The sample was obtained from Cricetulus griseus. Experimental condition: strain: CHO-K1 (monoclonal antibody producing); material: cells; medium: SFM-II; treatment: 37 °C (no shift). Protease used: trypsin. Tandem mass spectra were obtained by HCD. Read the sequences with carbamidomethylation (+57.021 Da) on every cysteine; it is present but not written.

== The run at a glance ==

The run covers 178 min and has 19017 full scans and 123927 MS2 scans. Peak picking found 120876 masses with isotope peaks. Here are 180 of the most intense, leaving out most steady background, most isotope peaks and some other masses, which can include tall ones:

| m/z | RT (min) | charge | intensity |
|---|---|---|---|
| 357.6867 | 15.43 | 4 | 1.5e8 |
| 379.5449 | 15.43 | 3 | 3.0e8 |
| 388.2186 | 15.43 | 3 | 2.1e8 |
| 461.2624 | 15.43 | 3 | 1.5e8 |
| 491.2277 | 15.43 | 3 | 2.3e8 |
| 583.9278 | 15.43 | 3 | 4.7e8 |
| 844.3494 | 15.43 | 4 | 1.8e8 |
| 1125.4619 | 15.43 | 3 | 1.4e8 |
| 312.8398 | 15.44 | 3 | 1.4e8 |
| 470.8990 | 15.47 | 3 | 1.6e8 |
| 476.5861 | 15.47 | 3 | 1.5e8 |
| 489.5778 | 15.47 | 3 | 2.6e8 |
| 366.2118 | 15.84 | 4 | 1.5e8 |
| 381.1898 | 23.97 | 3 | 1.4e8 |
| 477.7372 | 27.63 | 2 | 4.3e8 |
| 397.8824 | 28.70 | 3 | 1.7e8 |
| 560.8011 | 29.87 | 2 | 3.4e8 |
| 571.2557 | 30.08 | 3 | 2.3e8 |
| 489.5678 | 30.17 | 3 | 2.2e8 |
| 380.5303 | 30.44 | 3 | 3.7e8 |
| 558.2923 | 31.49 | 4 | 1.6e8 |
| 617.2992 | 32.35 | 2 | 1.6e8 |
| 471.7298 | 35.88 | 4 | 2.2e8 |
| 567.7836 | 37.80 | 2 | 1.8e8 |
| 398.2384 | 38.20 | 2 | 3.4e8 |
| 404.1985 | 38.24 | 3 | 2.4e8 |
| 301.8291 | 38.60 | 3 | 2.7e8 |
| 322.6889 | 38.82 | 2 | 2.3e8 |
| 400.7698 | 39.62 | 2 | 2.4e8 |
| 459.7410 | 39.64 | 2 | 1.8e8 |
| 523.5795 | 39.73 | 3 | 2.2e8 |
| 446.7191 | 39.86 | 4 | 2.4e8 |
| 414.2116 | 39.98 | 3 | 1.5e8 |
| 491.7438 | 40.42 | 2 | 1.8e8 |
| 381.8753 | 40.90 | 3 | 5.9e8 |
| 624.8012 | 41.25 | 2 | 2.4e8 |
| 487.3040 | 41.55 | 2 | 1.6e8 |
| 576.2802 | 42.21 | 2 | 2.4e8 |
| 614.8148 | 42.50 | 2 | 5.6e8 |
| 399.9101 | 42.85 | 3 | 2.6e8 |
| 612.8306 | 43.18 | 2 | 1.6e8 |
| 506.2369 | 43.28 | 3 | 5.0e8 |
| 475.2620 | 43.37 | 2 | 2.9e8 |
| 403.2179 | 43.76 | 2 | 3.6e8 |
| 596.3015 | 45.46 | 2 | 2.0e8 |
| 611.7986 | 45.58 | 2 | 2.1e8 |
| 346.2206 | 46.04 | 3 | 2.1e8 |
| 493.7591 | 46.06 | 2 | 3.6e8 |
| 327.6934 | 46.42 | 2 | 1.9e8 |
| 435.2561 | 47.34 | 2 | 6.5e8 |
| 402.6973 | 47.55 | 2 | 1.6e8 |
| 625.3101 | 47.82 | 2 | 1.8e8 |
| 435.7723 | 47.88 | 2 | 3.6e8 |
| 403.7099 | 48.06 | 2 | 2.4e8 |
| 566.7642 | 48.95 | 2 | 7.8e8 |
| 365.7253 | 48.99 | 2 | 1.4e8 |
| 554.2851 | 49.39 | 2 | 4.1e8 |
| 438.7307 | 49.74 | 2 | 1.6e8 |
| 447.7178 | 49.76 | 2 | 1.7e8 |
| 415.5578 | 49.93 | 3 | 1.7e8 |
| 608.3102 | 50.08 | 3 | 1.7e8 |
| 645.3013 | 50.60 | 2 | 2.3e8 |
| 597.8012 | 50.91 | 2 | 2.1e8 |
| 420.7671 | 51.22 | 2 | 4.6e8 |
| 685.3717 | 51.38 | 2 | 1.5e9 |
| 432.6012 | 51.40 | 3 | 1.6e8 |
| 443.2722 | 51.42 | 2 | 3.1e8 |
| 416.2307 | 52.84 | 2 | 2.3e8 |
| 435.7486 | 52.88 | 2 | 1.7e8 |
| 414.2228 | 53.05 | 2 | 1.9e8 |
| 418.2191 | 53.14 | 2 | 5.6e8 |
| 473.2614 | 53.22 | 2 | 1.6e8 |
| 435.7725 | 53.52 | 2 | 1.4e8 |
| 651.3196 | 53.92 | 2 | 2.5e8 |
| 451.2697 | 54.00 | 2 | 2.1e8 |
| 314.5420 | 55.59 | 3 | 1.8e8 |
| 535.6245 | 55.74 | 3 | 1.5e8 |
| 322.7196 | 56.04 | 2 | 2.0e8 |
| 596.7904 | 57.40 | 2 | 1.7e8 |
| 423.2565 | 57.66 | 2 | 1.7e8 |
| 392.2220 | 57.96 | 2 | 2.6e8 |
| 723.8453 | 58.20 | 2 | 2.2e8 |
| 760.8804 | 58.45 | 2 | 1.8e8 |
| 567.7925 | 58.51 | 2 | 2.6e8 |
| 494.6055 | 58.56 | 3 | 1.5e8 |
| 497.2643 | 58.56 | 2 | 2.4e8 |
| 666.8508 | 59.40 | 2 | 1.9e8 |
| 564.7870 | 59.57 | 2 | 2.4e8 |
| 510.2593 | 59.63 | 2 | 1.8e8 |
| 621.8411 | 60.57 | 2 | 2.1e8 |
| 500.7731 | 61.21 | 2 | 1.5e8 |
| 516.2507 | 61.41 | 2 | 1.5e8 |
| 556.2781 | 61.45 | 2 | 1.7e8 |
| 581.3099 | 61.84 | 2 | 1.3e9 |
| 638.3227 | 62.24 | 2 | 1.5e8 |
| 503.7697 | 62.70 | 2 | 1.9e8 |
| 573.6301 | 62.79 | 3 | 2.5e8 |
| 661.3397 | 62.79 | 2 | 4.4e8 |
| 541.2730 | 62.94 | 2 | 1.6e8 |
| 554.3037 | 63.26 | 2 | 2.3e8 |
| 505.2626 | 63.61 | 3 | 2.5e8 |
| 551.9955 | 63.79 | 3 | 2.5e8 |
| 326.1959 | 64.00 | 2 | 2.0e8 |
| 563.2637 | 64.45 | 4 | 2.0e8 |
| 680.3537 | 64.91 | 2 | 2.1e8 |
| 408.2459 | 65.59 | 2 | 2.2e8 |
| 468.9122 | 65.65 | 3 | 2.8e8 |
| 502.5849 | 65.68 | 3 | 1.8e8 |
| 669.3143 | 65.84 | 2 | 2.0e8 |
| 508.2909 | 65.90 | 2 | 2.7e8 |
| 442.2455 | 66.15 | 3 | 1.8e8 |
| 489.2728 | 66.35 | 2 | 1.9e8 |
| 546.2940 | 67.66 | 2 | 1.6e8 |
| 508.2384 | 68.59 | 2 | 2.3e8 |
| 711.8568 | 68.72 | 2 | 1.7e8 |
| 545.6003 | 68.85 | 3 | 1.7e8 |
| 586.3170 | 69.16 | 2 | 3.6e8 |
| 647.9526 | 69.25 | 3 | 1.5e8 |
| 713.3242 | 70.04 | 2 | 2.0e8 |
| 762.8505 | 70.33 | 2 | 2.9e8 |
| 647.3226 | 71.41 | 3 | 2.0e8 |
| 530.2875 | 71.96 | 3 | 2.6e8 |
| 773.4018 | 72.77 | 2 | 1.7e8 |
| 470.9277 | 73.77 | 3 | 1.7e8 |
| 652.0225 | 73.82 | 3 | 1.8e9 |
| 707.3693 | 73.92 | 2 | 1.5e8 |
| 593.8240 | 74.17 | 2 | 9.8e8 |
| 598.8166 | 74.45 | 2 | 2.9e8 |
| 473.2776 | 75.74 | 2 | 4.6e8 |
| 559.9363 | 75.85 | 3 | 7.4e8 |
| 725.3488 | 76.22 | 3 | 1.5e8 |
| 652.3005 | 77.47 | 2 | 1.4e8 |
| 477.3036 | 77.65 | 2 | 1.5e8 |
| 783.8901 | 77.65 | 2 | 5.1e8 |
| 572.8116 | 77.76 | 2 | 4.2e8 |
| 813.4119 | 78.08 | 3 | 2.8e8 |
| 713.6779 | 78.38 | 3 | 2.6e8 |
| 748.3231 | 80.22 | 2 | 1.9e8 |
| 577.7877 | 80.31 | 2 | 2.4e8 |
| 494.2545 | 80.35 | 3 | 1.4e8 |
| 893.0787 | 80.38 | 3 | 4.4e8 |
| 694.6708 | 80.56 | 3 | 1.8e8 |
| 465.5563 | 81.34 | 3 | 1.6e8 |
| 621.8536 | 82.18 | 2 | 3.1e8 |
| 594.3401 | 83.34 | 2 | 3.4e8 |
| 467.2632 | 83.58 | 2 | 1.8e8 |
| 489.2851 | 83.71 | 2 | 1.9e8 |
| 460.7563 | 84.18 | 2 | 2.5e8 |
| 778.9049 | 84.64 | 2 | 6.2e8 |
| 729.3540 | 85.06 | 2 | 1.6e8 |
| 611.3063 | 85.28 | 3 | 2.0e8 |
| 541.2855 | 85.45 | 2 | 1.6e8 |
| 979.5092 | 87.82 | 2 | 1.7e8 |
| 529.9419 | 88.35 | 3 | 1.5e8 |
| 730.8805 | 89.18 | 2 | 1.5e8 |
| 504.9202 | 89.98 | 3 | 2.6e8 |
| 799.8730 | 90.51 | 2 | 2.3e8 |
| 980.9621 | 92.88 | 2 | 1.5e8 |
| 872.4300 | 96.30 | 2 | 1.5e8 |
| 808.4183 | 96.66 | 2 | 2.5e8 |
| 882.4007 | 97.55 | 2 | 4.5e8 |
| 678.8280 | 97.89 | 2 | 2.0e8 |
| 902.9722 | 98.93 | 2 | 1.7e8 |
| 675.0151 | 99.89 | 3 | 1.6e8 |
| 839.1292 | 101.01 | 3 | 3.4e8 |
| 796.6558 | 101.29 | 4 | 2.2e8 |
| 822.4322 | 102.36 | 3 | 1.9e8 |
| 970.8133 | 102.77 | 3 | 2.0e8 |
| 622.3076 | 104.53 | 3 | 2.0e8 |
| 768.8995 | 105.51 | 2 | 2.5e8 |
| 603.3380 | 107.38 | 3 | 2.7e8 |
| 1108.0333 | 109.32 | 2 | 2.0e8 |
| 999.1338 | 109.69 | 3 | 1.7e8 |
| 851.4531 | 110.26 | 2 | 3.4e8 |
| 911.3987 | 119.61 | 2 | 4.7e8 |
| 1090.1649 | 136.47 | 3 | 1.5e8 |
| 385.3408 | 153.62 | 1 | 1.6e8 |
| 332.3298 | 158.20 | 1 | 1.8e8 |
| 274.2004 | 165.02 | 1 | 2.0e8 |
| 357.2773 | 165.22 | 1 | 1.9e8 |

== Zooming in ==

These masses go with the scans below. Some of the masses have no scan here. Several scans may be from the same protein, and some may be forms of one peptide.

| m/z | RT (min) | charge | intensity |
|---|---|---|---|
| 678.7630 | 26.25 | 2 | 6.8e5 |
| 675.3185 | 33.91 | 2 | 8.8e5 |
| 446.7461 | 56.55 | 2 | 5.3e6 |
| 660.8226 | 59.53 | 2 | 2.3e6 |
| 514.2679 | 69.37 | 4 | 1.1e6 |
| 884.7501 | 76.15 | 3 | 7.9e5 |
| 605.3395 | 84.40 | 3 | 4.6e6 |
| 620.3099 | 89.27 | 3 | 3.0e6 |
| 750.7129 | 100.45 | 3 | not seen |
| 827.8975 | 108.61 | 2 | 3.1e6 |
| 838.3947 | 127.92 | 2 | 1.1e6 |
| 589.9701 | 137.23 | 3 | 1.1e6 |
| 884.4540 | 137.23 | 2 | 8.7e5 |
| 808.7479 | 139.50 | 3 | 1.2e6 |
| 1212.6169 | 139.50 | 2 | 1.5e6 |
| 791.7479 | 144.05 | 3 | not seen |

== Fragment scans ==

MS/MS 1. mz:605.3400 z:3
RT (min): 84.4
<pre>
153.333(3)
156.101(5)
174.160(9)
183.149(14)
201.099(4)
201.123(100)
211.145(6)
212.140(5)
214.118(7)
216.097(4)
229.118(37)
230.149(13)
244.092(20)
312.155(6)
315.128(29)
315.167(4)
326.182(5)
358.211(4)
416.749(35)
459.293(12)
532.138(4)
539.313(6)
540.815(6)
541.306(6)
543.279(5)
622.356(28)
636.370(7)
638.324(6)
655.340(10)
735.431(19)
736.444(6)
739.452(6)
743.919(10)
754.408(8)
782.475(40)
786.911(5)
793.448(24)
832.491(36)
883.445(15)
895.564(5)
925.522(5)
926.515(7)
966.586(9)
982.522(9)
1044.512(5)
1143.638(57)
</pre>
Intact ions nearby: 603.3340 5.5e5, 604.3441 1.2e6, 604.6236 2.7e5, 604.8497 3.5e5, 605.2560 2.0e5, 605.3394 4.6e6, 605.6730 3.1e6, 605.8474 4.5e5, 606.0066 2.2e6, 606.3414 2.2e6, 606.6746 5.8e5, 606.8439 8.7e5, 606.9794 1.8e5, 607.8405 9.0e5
Peak annotations: [(183.149, "int(PL-CO)"), (201.123, "a2"), (211.145, "int(PL)"), (214.118, "int(VN)"), (216.097, "int(NT)"), (229.118, "b2"), (230.149, "y4++"), (312.155, "int(PDV)"), (315.167, "int(VNT)"), (416.749, "y7++"), (459.293, "y4"), (543.279, "b5"), (622.356, "y5"), (636.370, "y11++"), (735.431, "y6"), (743.919, "y13++"), (793.448, "y14++"), (832.491, "y7"), (883.445, "b8"), (982.522, "b9"), (1143.638, "y10")]
Rank 1: DIVNTKPDVPLYAQLK
Posterior probability: 0.99
Alternatives: n/a

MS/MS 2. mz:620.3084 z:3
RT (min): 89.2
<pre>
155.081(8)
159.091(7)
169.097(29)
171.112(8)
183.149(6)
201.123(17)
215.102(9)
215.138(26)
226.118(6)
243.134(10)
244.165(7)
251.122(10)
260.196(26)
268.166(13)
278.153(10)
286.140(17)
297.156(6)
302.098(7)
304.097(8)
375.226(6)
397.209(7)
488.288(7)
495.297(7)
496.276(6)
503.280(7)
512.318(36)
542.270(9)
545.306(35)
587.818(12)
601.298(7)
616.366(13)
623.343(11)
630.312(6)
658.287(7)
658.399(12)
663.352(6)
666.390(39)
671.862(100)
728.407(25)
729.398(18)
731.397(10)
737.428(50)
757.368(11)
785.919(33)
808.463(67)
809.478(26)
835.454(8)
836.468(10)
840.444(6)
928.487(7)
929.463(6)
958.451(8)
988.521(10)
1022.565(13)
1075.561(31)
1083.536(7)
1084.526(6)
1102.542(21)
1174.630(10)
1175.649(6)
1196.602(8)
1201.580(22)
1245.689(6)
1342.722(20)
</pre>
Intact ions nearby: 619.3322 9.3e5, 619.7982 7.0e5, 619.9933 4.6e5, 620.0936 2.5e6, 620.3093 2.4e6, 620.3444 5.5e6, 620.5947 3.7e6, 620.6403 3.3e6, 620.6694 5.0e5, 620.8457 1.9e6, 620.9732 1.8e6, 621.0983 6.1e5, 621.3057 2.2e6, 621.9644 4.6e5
Peak annotations: [(251.122, "a2"), (278.153, "y2"), (488.288, "y4"), (545.306, "y5"), (658.399, "y6"), (757.368, "b6"), (958.451, "b8"), (988.521, "y9"), (1084.526, "y10-H2O"), (1102.542, "y10")]
Rank 1: MFEHLVNSNELGPIMK
Posterior probability: 0.90
Alternatives: n/a

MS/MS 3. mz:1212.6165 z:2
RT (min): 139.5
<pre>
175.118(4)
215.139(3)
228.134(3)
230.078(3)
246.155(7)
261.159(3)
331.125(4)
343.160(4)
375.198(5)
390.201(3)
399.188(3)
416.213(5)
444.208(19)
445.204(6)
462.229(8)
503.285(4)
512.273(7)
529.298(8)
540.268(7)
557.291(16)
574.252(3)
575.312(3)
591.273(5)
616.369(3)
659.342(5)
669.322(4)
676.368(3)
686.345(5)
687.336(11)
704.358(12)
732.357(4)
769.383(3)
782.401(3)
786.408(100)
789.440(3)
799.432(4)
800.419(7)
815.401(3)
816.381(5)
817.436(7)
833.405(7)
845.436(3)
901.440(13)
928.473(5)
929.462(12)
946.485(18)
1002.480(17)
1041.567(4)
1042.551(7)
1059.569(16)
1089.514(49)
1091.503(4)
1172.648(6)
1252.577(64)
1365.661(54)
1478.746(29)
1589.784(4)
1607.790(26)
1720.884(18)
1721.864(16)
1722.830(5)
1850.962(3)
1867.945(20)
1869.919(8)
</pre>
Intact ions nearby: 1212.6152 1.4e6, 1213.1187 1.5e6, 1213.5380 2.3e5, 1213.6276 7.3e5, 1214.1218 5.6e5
Peak annotations: [(175.118, "y1"), (215.139, "b2"), (228.134, "int(NI)"), (230.078, "int(DN)"), (246.155, "y2"), (261.159, "int(IF)"), (331.125, "int(TDN)"), (343.160, "int(DNI)"), (375.198, "y3"), (390.201, "int(FLE)"), (416.213, "a4"), (444.208, "b4"), (445.204, "y4-NH3"), (462.229, "y4"), (503.285, "int(IFLE)"), (529.298, "a5"), (540.268, "b5-NH3"), (557.291, "b5"), (575.312, "y5"), (676.368, "a6"), (686.345, "b6-H2O"), (687.336, "b6-NH3"), (704.358, "b6"), (769.383, "y7-NH3"), (786.408, "y7"), (799.432, "b7-H2O"), (800.419, "b7-NH3"), (817.436, "b7"), (901.440, "y8"), (928.473, "b8-H2O"), (929.462, "b8-NH3"), (946.485, "b8"), (1002.480, "y9"), (1041.567, "b9-H2O"), (1042.551, "b9-NH3"), (1059.569, "b9"), (1089.514, "y10"), (1172.648, "b10"), (1252.577, "y11"), (1365.661, "y12"), (1478.746, "y13"), (1589.784, "y14-H2O"), (1607.790, "y14"), (1720.884, "y15"), (1867.945, "y16")]
Rank 1: LTDNIFLEILYSTDPNLSEAR
Posterior probability: 0.99
Alternatives: n/a

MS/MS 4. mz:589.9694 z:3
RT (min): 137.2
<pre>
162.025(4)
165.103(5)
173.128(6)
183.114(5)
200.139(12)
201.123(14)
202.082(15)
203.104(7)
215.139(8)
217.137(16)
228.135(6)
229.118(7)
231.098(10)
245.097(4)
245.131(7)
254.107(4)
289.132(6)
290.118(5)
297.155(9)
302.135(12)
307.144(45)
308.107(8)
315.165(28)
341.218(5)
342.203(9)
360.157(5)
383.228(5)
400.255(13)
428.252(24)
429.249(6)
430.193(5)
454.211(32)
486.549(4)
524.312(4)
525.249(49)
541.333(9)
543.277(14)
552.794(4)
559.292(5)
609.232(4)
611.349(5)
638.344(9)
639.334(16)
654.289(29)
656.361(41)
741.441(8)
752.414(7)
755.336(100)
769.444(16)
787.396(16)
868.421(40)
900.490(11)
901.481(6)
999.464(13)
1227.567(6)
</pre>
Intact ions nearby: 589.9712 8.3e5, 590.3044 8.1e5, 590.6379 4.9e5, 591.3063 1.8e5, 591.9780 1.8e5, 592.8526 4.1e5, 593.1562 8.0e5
Peak annotations: [(173.128, "a2"), (183.114, "b2-H2O"), (200.139, "int(NL-CO)"), (201.123, "b2"), (202.082, "int(SN)"), (203.104, "int(TE-CO)"), (215.139, "int(IT)"), (217.137, "int(IM-CO)"), (228.135, "int(NL)"), (229.118, "int(ID)"), (231.098, "int(TE)"), (245.131, "int(IM)"), (289.132, "y2-H2O"), (290.118, "y2-NH3"), (297.155, "b3-H2O"), (302.135, "int(TEA)"), (307.144, "y2"), (308.107, "int(FC)"), (315.165, "b3"), (341.218, "int(NLI)"), (342.203, "int(LID)"), (360.157, "int(DIM)"), (400.255, "a4"), (428.252, "b4"), (454.211, "y3"), (524.312, "b5-NH3"), (525.249, "y4"), (541.333, "b5"), (638.344, "b6-H2O"), (639.334, "b6-NH3"), (654.289, "y5"), (656.361, "b6"), (752.414, "b7-NH3"), (755.336, "y6"), (769.444, "b7"), (868.421, "y7"), (900.490, "b8"), (999.464, "y8"), (1227.567, "y10")]
Rank 1: ISNLIDIMITEAFCK
Posterior probability: 0.99
Alternatives: n/a

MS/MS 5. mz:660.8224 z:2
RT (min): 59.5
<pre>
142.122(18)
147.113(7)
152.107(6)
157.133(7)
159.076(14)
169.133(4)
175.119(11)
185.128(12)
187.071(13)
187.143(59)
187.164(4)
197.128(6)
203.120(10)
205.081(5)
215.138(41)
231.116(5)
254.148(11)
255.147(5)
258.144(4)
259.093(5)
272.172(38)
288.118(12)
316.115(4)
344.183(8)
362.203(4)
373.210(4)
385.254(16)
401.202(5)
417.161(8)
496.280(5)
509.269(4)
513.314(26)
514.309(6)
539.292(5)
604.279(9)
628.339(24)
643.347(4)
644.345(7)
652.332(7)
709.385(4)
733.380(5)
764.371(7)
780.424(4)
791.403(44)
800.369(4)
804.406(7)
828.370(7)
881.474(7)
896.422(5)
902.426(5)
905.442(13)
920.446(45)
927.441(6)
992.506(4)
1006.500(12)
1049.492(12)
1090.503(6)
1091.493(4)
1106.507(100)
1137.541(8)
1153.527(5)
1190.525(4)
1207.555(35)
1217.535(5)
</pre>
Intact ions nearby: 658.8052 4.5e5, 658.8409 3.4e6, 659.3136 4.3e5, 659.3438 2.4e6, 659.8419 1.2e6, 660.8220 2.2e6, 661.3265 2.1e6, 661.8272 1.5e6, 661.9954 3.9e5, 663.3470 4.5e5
Peak annotations: [(159.076, "int(TG)"), (175.119, "y1"), (187.071, "int(GE)"), (187.143, "a2"), (197.128, "b2-H2O"), (215.138, "b2"), (254.148, "b3-H2O"), (255.147, "y2-NH3"), (259.093, "int(EE)"), (272.172, "y2"), (288.118, "int(TGE)"), (316.115, "int(GEE)"), (373.210, "a4"), (385.254, "y3"), (401.202, "b4"), (417.161, "int(TGEE)"), (513.314, "y4"), (604.279, "y10++"), (628.339, "y5"), (791.403, "y6"), (902.426, "y7-H2O"), (920.446, "y7"), (1106.507, "y9"), (1190.525, "y10-NH3"), (1207.555, "y10")]
Rank 1: ITGEEYDQLPR
Posterior probability: 0.99
Alternatives: n/a
Likely also present: KEDDDKELQTASIFGSAK, charge 3, m/z 661.33; its peaks: y1 147.113, b2 258.144, y4 362.203, y5 509.269, y7 709.385, y8 780.424, y9 881.474

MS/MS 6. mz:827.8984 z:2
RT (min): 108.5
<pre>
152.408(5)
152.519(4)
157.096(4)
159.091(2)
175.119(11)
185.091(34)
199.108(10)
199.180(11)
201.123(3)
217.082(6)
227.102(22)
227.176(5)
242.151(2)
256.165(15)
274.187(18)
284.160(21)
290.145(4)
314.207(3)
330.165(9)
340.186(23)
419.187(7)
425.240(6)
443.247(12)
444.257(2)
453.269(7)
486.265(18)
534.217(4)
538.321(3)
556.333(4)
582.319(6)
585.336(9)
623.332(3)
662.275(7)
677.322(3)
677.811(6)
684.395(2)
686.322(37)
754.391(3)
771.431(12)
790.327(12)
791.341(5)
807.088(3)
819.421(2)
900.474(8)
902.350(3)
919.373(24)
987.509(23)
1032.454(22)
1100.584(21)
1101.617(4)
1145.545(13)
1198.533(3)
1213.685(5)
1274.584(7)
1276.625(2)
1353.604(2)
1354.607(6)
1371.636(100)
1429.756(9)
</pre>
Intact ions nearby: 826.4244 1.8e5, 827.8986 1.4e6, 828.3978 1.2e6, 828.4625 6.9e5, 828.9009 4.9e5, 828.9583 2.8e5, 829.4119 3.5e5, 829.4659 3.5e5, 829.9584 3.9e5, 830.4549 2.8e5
Peak annotations: [(157.096, "a2"), (175.119, "y1"), (185.091, "b2"), (199.108, "int(PE-CO)"), (199.180, "int(LL-CO)"), (227.102, "int(PE)"), (227.176, "int(LL)"), (256.165, "a3"), (284.160, "b3"), (290.145, "y2"), (340.186, "int(PEL)"), (419.187, "y3"), (453.269, "int(PELL)"), (534.217, "y4"), (623.332, "b6"), (662.275, "y5"), (677.322, "y11-H2O++"), (677.811, "y11-NH3++"), (686.322, "y11++"), (790.327, "y6"), (902.350, "y7-NH3"), (919.373, "y7"), (1032.454, "y8"), (1145.545, "y9"), (1274.584, "y10"), (1354.607, "y11-NH3"), (1371.636, "y11")]
Rank 1: [Acetyl]-AAVPELLEQQDEDR
Posterior probability: 0.99
Alternatives: n/a

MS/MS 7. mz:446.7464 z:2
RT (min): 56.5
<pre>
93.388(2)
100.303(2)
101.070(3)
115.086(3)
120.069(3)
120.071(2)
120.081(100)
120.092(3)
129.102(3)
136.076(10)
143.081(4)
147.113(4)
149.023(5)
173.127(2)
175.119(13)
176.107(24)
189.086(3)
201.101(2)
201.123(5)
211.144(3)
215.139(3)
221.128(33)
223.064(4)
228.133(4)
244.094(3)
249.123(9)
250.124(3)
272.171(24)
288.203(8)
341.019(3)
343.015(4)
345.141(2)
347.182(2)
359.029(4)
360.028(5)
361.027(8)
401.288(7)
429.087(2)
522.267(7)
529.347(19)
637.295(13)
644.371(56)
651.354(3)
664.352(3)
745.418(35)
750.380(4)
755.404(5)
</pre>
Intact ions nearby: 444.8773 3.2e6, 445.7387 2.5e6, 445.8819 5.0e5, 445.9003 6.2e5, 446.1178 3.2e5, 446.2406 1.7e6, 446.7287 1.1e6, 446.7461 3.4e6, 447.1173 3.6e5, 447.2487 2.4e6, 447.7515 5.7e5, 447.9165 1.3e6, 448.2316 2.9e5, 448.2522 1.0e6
Peak annotations: [(101.070, "immonium Q"), (120.081, "immonium F"), (175.119, "y1"), (221.128, "a2"), (244.094, "int(DQ)"), (249.123, "b2"), (288.203, "y2"), (345.141, "int(TDQ)"), (401.288, "y3"), (529.347, "y4"), (644.371, "y5"), (745.418, "y6")]
Rank 1: FTDQLIR
Posterior probability: 0.99
Alternatives: n/a

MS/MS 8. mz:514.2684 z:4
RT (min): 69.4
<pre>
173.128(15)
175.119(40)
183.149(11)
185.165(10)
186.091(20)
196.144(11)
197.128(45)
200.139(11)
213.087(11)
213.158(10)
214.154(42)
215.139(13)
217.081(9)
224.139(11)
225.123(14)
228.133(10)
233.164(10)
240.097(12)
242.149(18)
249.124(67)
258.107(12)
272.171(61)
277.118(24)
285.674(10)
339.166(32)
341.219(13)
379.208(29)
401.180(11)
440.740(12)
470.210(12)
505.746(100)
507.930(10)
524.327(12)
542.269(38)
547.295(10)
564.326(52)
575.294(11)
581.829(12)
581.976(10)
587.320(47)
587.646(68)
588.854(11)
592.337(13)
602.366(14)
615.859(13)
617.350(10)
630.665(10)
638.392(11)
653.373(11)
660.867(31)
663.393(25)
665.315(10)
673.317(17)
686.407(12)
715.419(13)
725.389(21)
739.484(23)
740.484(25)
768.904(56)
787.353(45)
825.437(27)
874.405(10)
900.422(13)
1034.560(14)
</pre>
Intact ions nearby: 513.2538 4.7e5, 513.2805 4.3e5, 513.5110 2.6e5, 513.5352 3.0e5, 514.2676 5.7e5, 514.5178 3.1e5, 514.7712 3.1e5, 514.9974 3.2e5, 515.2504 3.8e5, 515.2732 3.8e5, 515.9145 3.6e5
Peak annotations: [(175.119, "y1"), (249.124, "a2"), (277.118, "b2"), (547.295, "y4-NH3"), (564.326, "y4"), (581.829, "y9++"), (617.350, "y10++"), (660.867, "y11++"), (663.393, "y5"), (725.389, "y12++"), (768.904, "y13++"), (1034.560, "y8")]
Rank 1: FEQLSESAKEELVNFKR
Posterior probability: 0.99
Alternatives: n/a

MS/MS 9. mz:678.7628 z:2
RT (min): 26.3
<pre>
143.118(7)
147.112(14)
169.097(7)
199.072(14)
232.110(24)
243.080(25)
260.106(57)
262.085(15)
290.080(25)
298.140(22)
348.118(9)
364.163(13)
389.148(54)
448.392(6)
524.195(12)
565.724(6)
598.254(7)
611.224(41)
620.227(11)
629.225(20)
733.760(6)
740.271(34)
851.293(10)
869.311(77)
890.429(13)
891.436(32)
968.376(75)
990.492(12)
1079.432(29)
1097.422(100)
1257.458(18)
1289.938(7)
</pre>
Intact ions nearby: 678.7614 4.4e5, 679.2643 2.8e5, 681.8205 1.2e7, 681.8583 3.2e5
Peak annotations: [(147.112, "y1"), (232.110, "a2"), (260.106, "b2"), (262.085, "int(CE-CO)"), (290.080, "int(CE)"), (364.163, "y3"), (389.148, "b3"), (524.195, "y4"), (611.224, "y5"), (620.227, "y10-H2O++"), (629.225, "y10++"), (740.271, "y6"), (851.293, "y7-H2O"), (869.311, "y7"), (968.376, "y8"), (1097.422, "y9"), (1257.458, "y10")]
Rank 1: VCEVEESCGCK
Posterior probability: 0.99
Alternatives: n/a

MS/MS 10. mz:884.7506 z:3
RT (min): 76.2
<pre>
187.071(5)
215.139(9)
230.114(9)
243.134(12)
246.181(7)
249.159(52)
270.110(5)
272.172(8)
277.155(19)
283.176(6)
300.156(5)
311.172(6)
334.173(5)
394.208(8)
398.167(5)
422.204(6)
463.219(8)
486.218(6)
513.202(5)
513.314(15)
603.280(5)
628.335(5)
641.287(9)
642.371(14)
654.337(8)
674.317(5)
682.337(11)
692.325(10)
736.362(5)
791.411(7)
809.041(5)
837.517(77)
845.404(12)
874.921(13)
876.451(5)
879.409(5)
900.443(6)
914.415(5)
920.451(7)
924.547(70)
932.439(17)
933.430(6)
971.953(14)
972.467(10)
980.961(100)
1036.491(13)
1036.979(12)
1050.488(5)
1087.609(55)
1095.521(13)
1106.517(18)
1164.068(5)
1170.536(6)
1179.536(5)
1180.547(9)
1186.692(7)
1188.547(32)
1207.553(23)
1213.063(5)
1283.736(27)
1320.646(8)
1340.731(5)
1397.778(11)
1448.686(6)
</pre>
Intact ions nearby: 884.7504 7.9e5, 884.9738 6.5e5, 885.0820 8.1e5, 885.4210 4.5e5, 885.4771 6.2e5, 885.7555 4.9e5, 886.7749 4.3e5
Relative to scan 5, the neutral mass is about 1331.60 Da heavier. Recurring here: that scan's y2, y4, y5, y6, y7, y9 and y10.
Peak annotations: [(187.071, "int(GE)"), (215.139, "int(IT)"), (230.114, "int(TQ)"), (249.159, "a2"), (270.110, "int(PN[Deamidated]G)"), (272.172, "y2"), (277.155, "b2"), (300.156, "int(LGE)"), (334.173, "b3"), (398.167, "int(QPN[Deamidated]G)"), (463.219, "b4"), (513.314, "y4"), (628.335, "y5"), (641.287, "int(PN[Deamidated]GQDK)"), (674.317, "b6-H2O"), (692.325, "b6"), (791.411, "y6"), (874.921, "y15++"), (920.451, "y7"), (932.439, "y16++"), (971.953, "y17-H2O++"), (972.467, "y17-NH3++"), (980.961, "y17++"), (1036.491, "y18-NH3++"), (1095.521, "y19++"), (1106.517, "y9"), (1179.536, "y21-H2O++"), (1188.547, "y21++"), (1207.553, "y10"), (1320.646, "y11")]
Rank 1: YLGETQPN[Deamidated]GQDKITGEEYDQLPR
Posterior probability: 0.98
Alternatives: n/a

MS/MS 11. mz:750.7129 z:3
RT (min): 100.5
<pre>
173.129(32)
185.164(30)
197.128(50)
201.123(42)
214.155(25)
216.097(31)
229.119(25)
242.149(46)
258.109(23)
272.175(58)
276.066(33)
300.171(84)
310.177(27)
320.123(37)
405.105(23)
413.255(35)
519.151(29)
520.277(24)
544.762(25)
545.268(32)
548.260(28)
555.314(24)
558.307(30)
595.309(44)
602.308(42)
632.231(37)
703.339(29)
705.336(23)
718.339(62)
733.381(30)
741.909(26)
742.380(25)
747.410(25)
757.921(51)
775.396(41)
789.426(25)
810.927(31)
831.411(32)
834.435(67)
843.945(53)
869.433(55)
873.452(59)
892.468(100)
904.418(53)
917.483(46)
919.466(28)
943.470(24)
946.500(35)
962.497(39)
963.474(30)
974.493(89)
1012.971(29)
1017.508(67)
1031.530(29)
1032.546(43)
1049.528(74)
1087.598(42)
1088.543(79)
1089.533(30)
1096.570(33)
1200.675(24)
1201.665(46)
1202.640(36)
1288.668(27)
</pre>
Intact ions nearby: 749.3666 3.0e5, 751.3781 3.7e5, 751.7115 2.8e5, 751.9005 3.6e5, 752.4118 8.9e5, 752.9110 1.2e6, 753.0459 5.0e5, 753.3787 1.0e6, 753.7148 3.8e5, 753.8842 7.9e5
Peak annotations: [(310.177, "y5++"), (520.277, "y4"), (544.762, "b9++"), (545.268, "b9++ 13C"), (558.307, "b5"), (718.339, "b6"), (747.410, "y6"), (831.411, "b7"), (834.435, "y7"), (962.497, "y8"), (1031.530, "y9-H2O"), (1049.528, "y9"), (1088.543, "b9")]
Rank 1: KNMIACIQELSQSQVELMK
Posterior probability: 0.99
Alternatives: n/a

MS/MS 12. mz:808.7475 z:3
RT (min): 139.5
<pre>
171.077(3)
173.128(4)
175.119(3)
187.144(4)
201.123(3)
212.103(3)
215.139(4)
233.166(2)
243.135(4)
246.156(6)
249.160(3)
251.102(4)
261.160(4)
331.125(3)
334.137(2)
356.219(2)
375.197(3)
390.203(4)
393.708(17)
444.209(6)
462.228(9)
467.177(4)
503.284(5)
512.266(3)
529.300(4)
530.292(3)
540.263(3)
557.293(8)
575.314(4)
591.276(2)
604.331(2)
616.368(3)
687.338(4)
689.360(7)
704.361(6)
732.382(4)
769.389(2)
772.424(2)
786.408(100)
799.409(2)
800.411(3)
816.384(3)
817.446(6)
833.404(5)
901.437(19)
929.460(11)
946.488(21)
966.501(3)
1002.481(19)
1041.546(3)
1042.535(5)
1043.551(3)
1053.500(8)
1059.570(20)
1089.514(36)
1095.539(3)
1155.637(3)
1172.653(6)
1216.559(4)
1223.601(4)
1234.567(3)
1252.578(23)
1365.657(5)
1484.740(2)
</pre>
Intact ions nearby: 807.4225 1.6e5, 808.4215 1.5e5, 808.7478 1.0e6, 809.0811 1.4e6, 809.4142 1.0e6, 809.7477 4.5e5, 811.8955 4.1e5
Same neutral mass as scan 3, in a different charge state and at about the same time. Recurring here: that scan's y4, y5, y7, y8, y9, y10, y11 and y12.
Peak annotations: [(173.128, "int(LS-CO)"), (175.119, "y1"), (187.144, "a2"), (201.123, "int(LS)"), (212.103, "int(PN)"), (215.139, "b2"), (233.166, "int(IF-CO)"), (243.135, "int(LE)"), (246.156, "y2"), (251.102, "int(YS)"), (261.160, "int(IF)"), (331.125, "int(TDN)"), (356.219, "int(LEI)"), (375.197, "y3"), (390.203, "int(FLE)"), (393.708, "y7++"), (444.209, "b4"), (462.228, "y4"), (467.177, "int(YSTD)"), (503.284, "int(IFLE)"), (529.300, "a5"), (540.263, "b5-NH3"), (557.293, "b5"), (575.314, "y5"), (687.338, "b6-NH3"), (689.360, "y6"), (704.361, "b6"), (769.389, "y7-NH3"), (786.408, "y7"), (800.411, "b7-NH3"), (817.446, "b7"), (901.437, "y8"), (929.460, "b8-NH3"), (946.488, "b8"), (1002.481, "y9"), (1059.570, "b9"), (1089.514, "y10"), (1155.637, "b10-NH3"), (1172.653, "b10"), (1234.567, "y11-H2O"), (1252.578, "y11"), (1365.657, "y12")]
Rank 1: LTDNIFLEILYSTDPNLSEAR
Posterior probability: 0.99
Alternatives: n/a

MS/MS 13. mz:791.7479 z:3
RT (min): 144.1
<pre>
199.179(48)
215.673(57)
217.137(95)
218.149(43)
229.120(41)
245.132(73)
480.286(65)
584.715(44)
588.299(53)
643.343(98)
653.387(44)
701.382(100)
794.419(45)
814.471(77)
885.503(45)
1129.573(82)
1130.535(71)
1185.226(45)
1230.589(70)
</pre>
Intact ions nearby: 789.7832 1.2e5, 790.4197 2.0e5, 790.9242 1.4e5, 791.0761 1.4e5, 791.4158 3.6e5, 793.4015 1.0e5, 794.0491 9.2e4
Peak annotations: [(217.137, "a2"), (218.149, "y2"), (245.132, "b2"), (480.286, "y4"), (588.299, "b5"), (643.343, "y5"), (701.382, "b6"), (814.471, "b7"), (1230.589, "y10")]
Rank 1: MLLTEILLDVTDEEIYYVAK at M+2
Posterior probability: 0.90
Alternatives: n/a

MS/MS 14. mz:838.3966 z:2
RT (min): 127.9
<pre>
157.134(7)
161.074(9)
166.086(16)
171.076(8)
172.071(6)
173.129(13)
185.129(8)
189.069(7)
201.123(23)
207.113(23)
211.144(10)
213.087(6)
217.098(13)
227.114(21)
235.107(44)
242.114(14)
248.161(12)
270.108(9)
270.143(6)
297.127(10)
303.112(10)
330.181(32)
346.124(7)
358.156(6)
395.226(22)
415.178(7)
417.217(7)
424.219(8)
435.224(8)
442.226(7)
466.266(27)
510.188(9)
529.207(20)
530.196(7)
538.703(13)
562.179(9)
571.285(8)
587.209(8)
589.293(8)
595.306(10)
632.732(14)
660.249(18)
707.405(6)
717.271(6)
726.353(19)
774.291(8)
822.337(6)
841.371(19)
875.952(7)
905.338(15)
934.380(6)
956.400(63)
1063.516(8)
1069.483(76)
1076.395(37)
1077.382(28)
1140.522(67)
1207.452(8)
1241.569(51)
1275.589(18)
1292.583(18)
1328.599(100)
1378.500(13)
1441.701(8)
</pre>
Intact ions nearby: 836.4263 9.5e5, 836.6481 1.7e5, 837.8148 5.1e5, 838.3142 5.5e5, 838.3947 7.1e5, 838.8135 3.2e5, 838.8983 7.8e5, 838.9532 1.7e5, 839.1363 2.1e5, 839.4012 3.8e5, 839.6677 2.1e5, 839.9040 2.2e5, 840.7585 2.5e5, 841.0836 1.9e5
Peak annotations: [(157.134, "int(AI-CO)"), (173.129, "int(SI-CO)"), (185.129, "int(AI)"), (201.123, "int(SI)"), (207.113, "a2"), (217.098, "b2-H2O"), (235.107, "b2"), (248.161, "y2"), (330.181, "b3-H2O"), (395.226, "y3"), (415.178, "int(AIDD)"), (417.217, "b4-H2O"), (435.224, "b4"), (466.266, "y4"), (589.293, "b6-H2O"), (595.306, "y5"), (726.353, "y6"), (841.371, "y7"), (956.400, "y8"), (1069.483, "y9"), (1140.522, "y10"), (1241.569, "y11"), (1328.599, "y12"), (1441.701, "y13")]
Rank 1: FSISTAIDDMEAFTK
Posterior probability: 0.99
Alternatives: n/a
Likely also present: DPGMGAMGGMGGGMGGGMF, charge 2, m/z 837.81; its peaks: y1 166.086, b2 213.087, b3 270.108, y2 297.127, b6 529.207, b7 660.249, b8 717.271, b9 774.291, b13 1076.395, b17 1378.500

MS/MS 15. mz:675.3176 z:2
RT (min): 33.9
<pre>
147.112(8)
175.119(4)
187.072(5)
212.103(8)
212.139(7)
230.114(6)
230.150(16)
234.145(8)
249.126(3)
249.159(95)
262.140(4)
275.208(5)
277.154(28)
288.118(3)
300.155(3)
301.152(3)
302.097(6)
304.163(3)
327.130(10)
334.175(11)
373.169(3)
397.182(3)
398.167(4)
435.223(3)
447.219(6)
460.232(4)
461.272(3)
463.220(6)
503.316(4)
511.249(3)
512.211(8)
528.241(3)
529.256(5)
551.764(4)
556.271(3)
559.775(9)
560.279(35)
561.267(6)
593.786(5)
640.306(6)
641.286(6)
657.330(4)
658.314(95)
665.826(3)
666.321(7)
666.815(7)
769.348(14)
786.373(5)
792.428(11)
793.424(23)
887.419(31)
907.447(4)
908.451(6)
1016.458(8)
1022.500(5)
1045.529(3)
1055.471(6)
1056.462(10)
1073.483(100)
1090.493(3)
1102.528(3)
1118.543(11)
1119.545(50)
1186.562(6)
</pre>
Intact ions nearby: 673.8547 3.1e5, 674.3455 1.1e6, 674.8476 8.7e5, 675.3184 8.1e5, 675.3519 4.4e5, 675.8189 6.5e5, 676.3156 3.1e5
Relative to scan 10, this peptide measures about 1302.61 Da lighter. Shared peaks include that scan's b2, b3 and b4.
Peak annotations: [(147.112, "y1"), (187.072, "int(GE)"), (212.103, "int(PN)"), (230.114, "int(TQ)"), (249.159, "a2"), (262.140, "y2"), (277.154, "b2"), (288.118, "int(GET)"), (300.155, "int(LGE)"), (334.175, "b3"), (373.169, "y3-NH3"), (397.182, "int(QPNG)"), (435.223, "a4"), (447.219, "y4"), (463.220, "b4"), (512.211, "int(PNGQD)"), (528.241, "y10-H2O++"), (561.267, "y5"), (593.786, "y11++"), (640.306, "y6-H2O"), (641.286, "y6-NH3"), (658.314, "y6"), (769.348, "y7-NH3"), (786.373, "y7"), (887.419, "y8"), (1016.458, "y9"), (1055.471, "y10-H2O"), (1056.462, "y10-NH3"), (1073.483, "y10"), (1186.562, "y11")]
Rank 1: YLGETQPNGQDK
Posterior probability: 0.99
Alternatives: n/a
Likely also present: TKPNDPYANLSK, charge 2, m/z 674.35; its peaks: b2 230.150, y2 234.145, y4 461.272, b5 556.271, y7 792.428, y8 907.447, y10 1118.543

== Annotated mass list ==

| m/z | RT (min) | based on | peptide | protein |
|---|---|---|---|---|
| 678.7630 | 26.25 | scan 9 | VCEVEESCGCK | Deoxynucleoside triphosphate triphosphohydrolase SAMHD1 (A0A8C2M3H4) |
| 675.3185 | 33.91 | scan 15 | YLGETQPNGQDK | Deoxynucleoside triphosphate triphosphohydrolase SAMHD1 (A0A8C2M3H4) |
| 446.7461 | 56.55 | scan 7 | FTDQLIR | Deoxynucleoside triphosphate triphosphohydrolase SAMHD1 (A0A8C2M3H4) |
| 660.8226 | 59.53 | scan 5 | ITGEEYDQLPR | Deoxynucleoside triphosphate triphosphohydrolase SAMHD1 (A0A8C2M3H4) |
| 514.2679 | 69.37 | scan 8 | FEQLSESAKEELVNFKR | Snx5 |
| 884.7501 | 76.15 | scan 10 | YLGETQPN[Deamidated]GQDKITGEEYDQLPR | Deoxynucleoside triphosphate triphosphohydrolase SAMHD1 (A0A8C2M3H4) |
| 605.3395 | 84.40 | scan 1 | DIVNTKPDVPLYAQLK | Deoxynucleoside triphosphate triphosphohydrolase SAMHD1 (A0A8C2M3H4) |
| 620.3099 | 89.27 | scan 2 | MFEHLVNSNELGPIMK | Deoxynucleoside triphosphate triphosphohydrolase SAMHD1 (A0A8C2M3H4) |
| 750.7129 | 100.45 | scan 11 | KNMIACIQELSQSQVELMK | Deoxynucleoside triphosphate triphosphohydrolase SAMHD1 (A0A8C2M3H4) |
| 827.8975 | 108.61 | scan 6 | [Acetyl]-AAVPELLEQQDEDR | Snx5 |
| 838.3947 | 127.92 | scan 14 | FSISTAIDDMEAFTK | Deoxynucleoside triphosphate triphosphohydrolase SAMHD1 (A0A8C2M3H4) |
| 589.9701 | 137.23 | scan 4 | ISNLIDIMITEAFCK | Deoxynucleoside triphosphate triphosphohydrolase SAMHD1 (A0A8C2M3H4) |
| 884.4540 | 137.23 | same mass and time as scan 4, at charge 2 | ISNLIDIMITEAFCK | Deoxynucleoside triphosphate triphosphohydrolase SAMHD1 (A0A8C2M3H4) |
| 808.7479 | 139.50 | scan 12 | LTDNIFLEILYSTDPNLSEAR | Deoxynucleoside triphosphate triphosphohydrolase SAMHD1 (A0A8C2M3H4) |
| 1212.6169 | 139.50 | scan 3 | LTDNIFLEILYSTDPNLSEAR | Deoxynucleoside triphosphate triphosphohydrolase SAMHD1 (A0A8C2M3H4) |
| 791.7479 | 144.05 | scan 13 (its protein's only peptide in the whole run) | MLLTEILLDVTDEEIYYVAK at M+2 | Pnisr (rests on one peptide) |

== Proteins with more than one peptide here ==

- Scans 1, 2, 3, 4, 5, 7, 9, 10, 11, 12, 14 and 15: 11 peptides of Deoxynucleoside triphosphate triphosphohydrolase SAMHD1 (A0A8C2M3H4). These scans cover residues 134-152, 276-291, 376-386, 419-433, 448-483, 497-535 and 586-592 of its 657 residues.
- Scans 6 and 8: 2 peptides of Sorting nexin (Snx5, A0A8C2QHA9). These scans cover residues 2-15 and 350-366 of its 404 residues.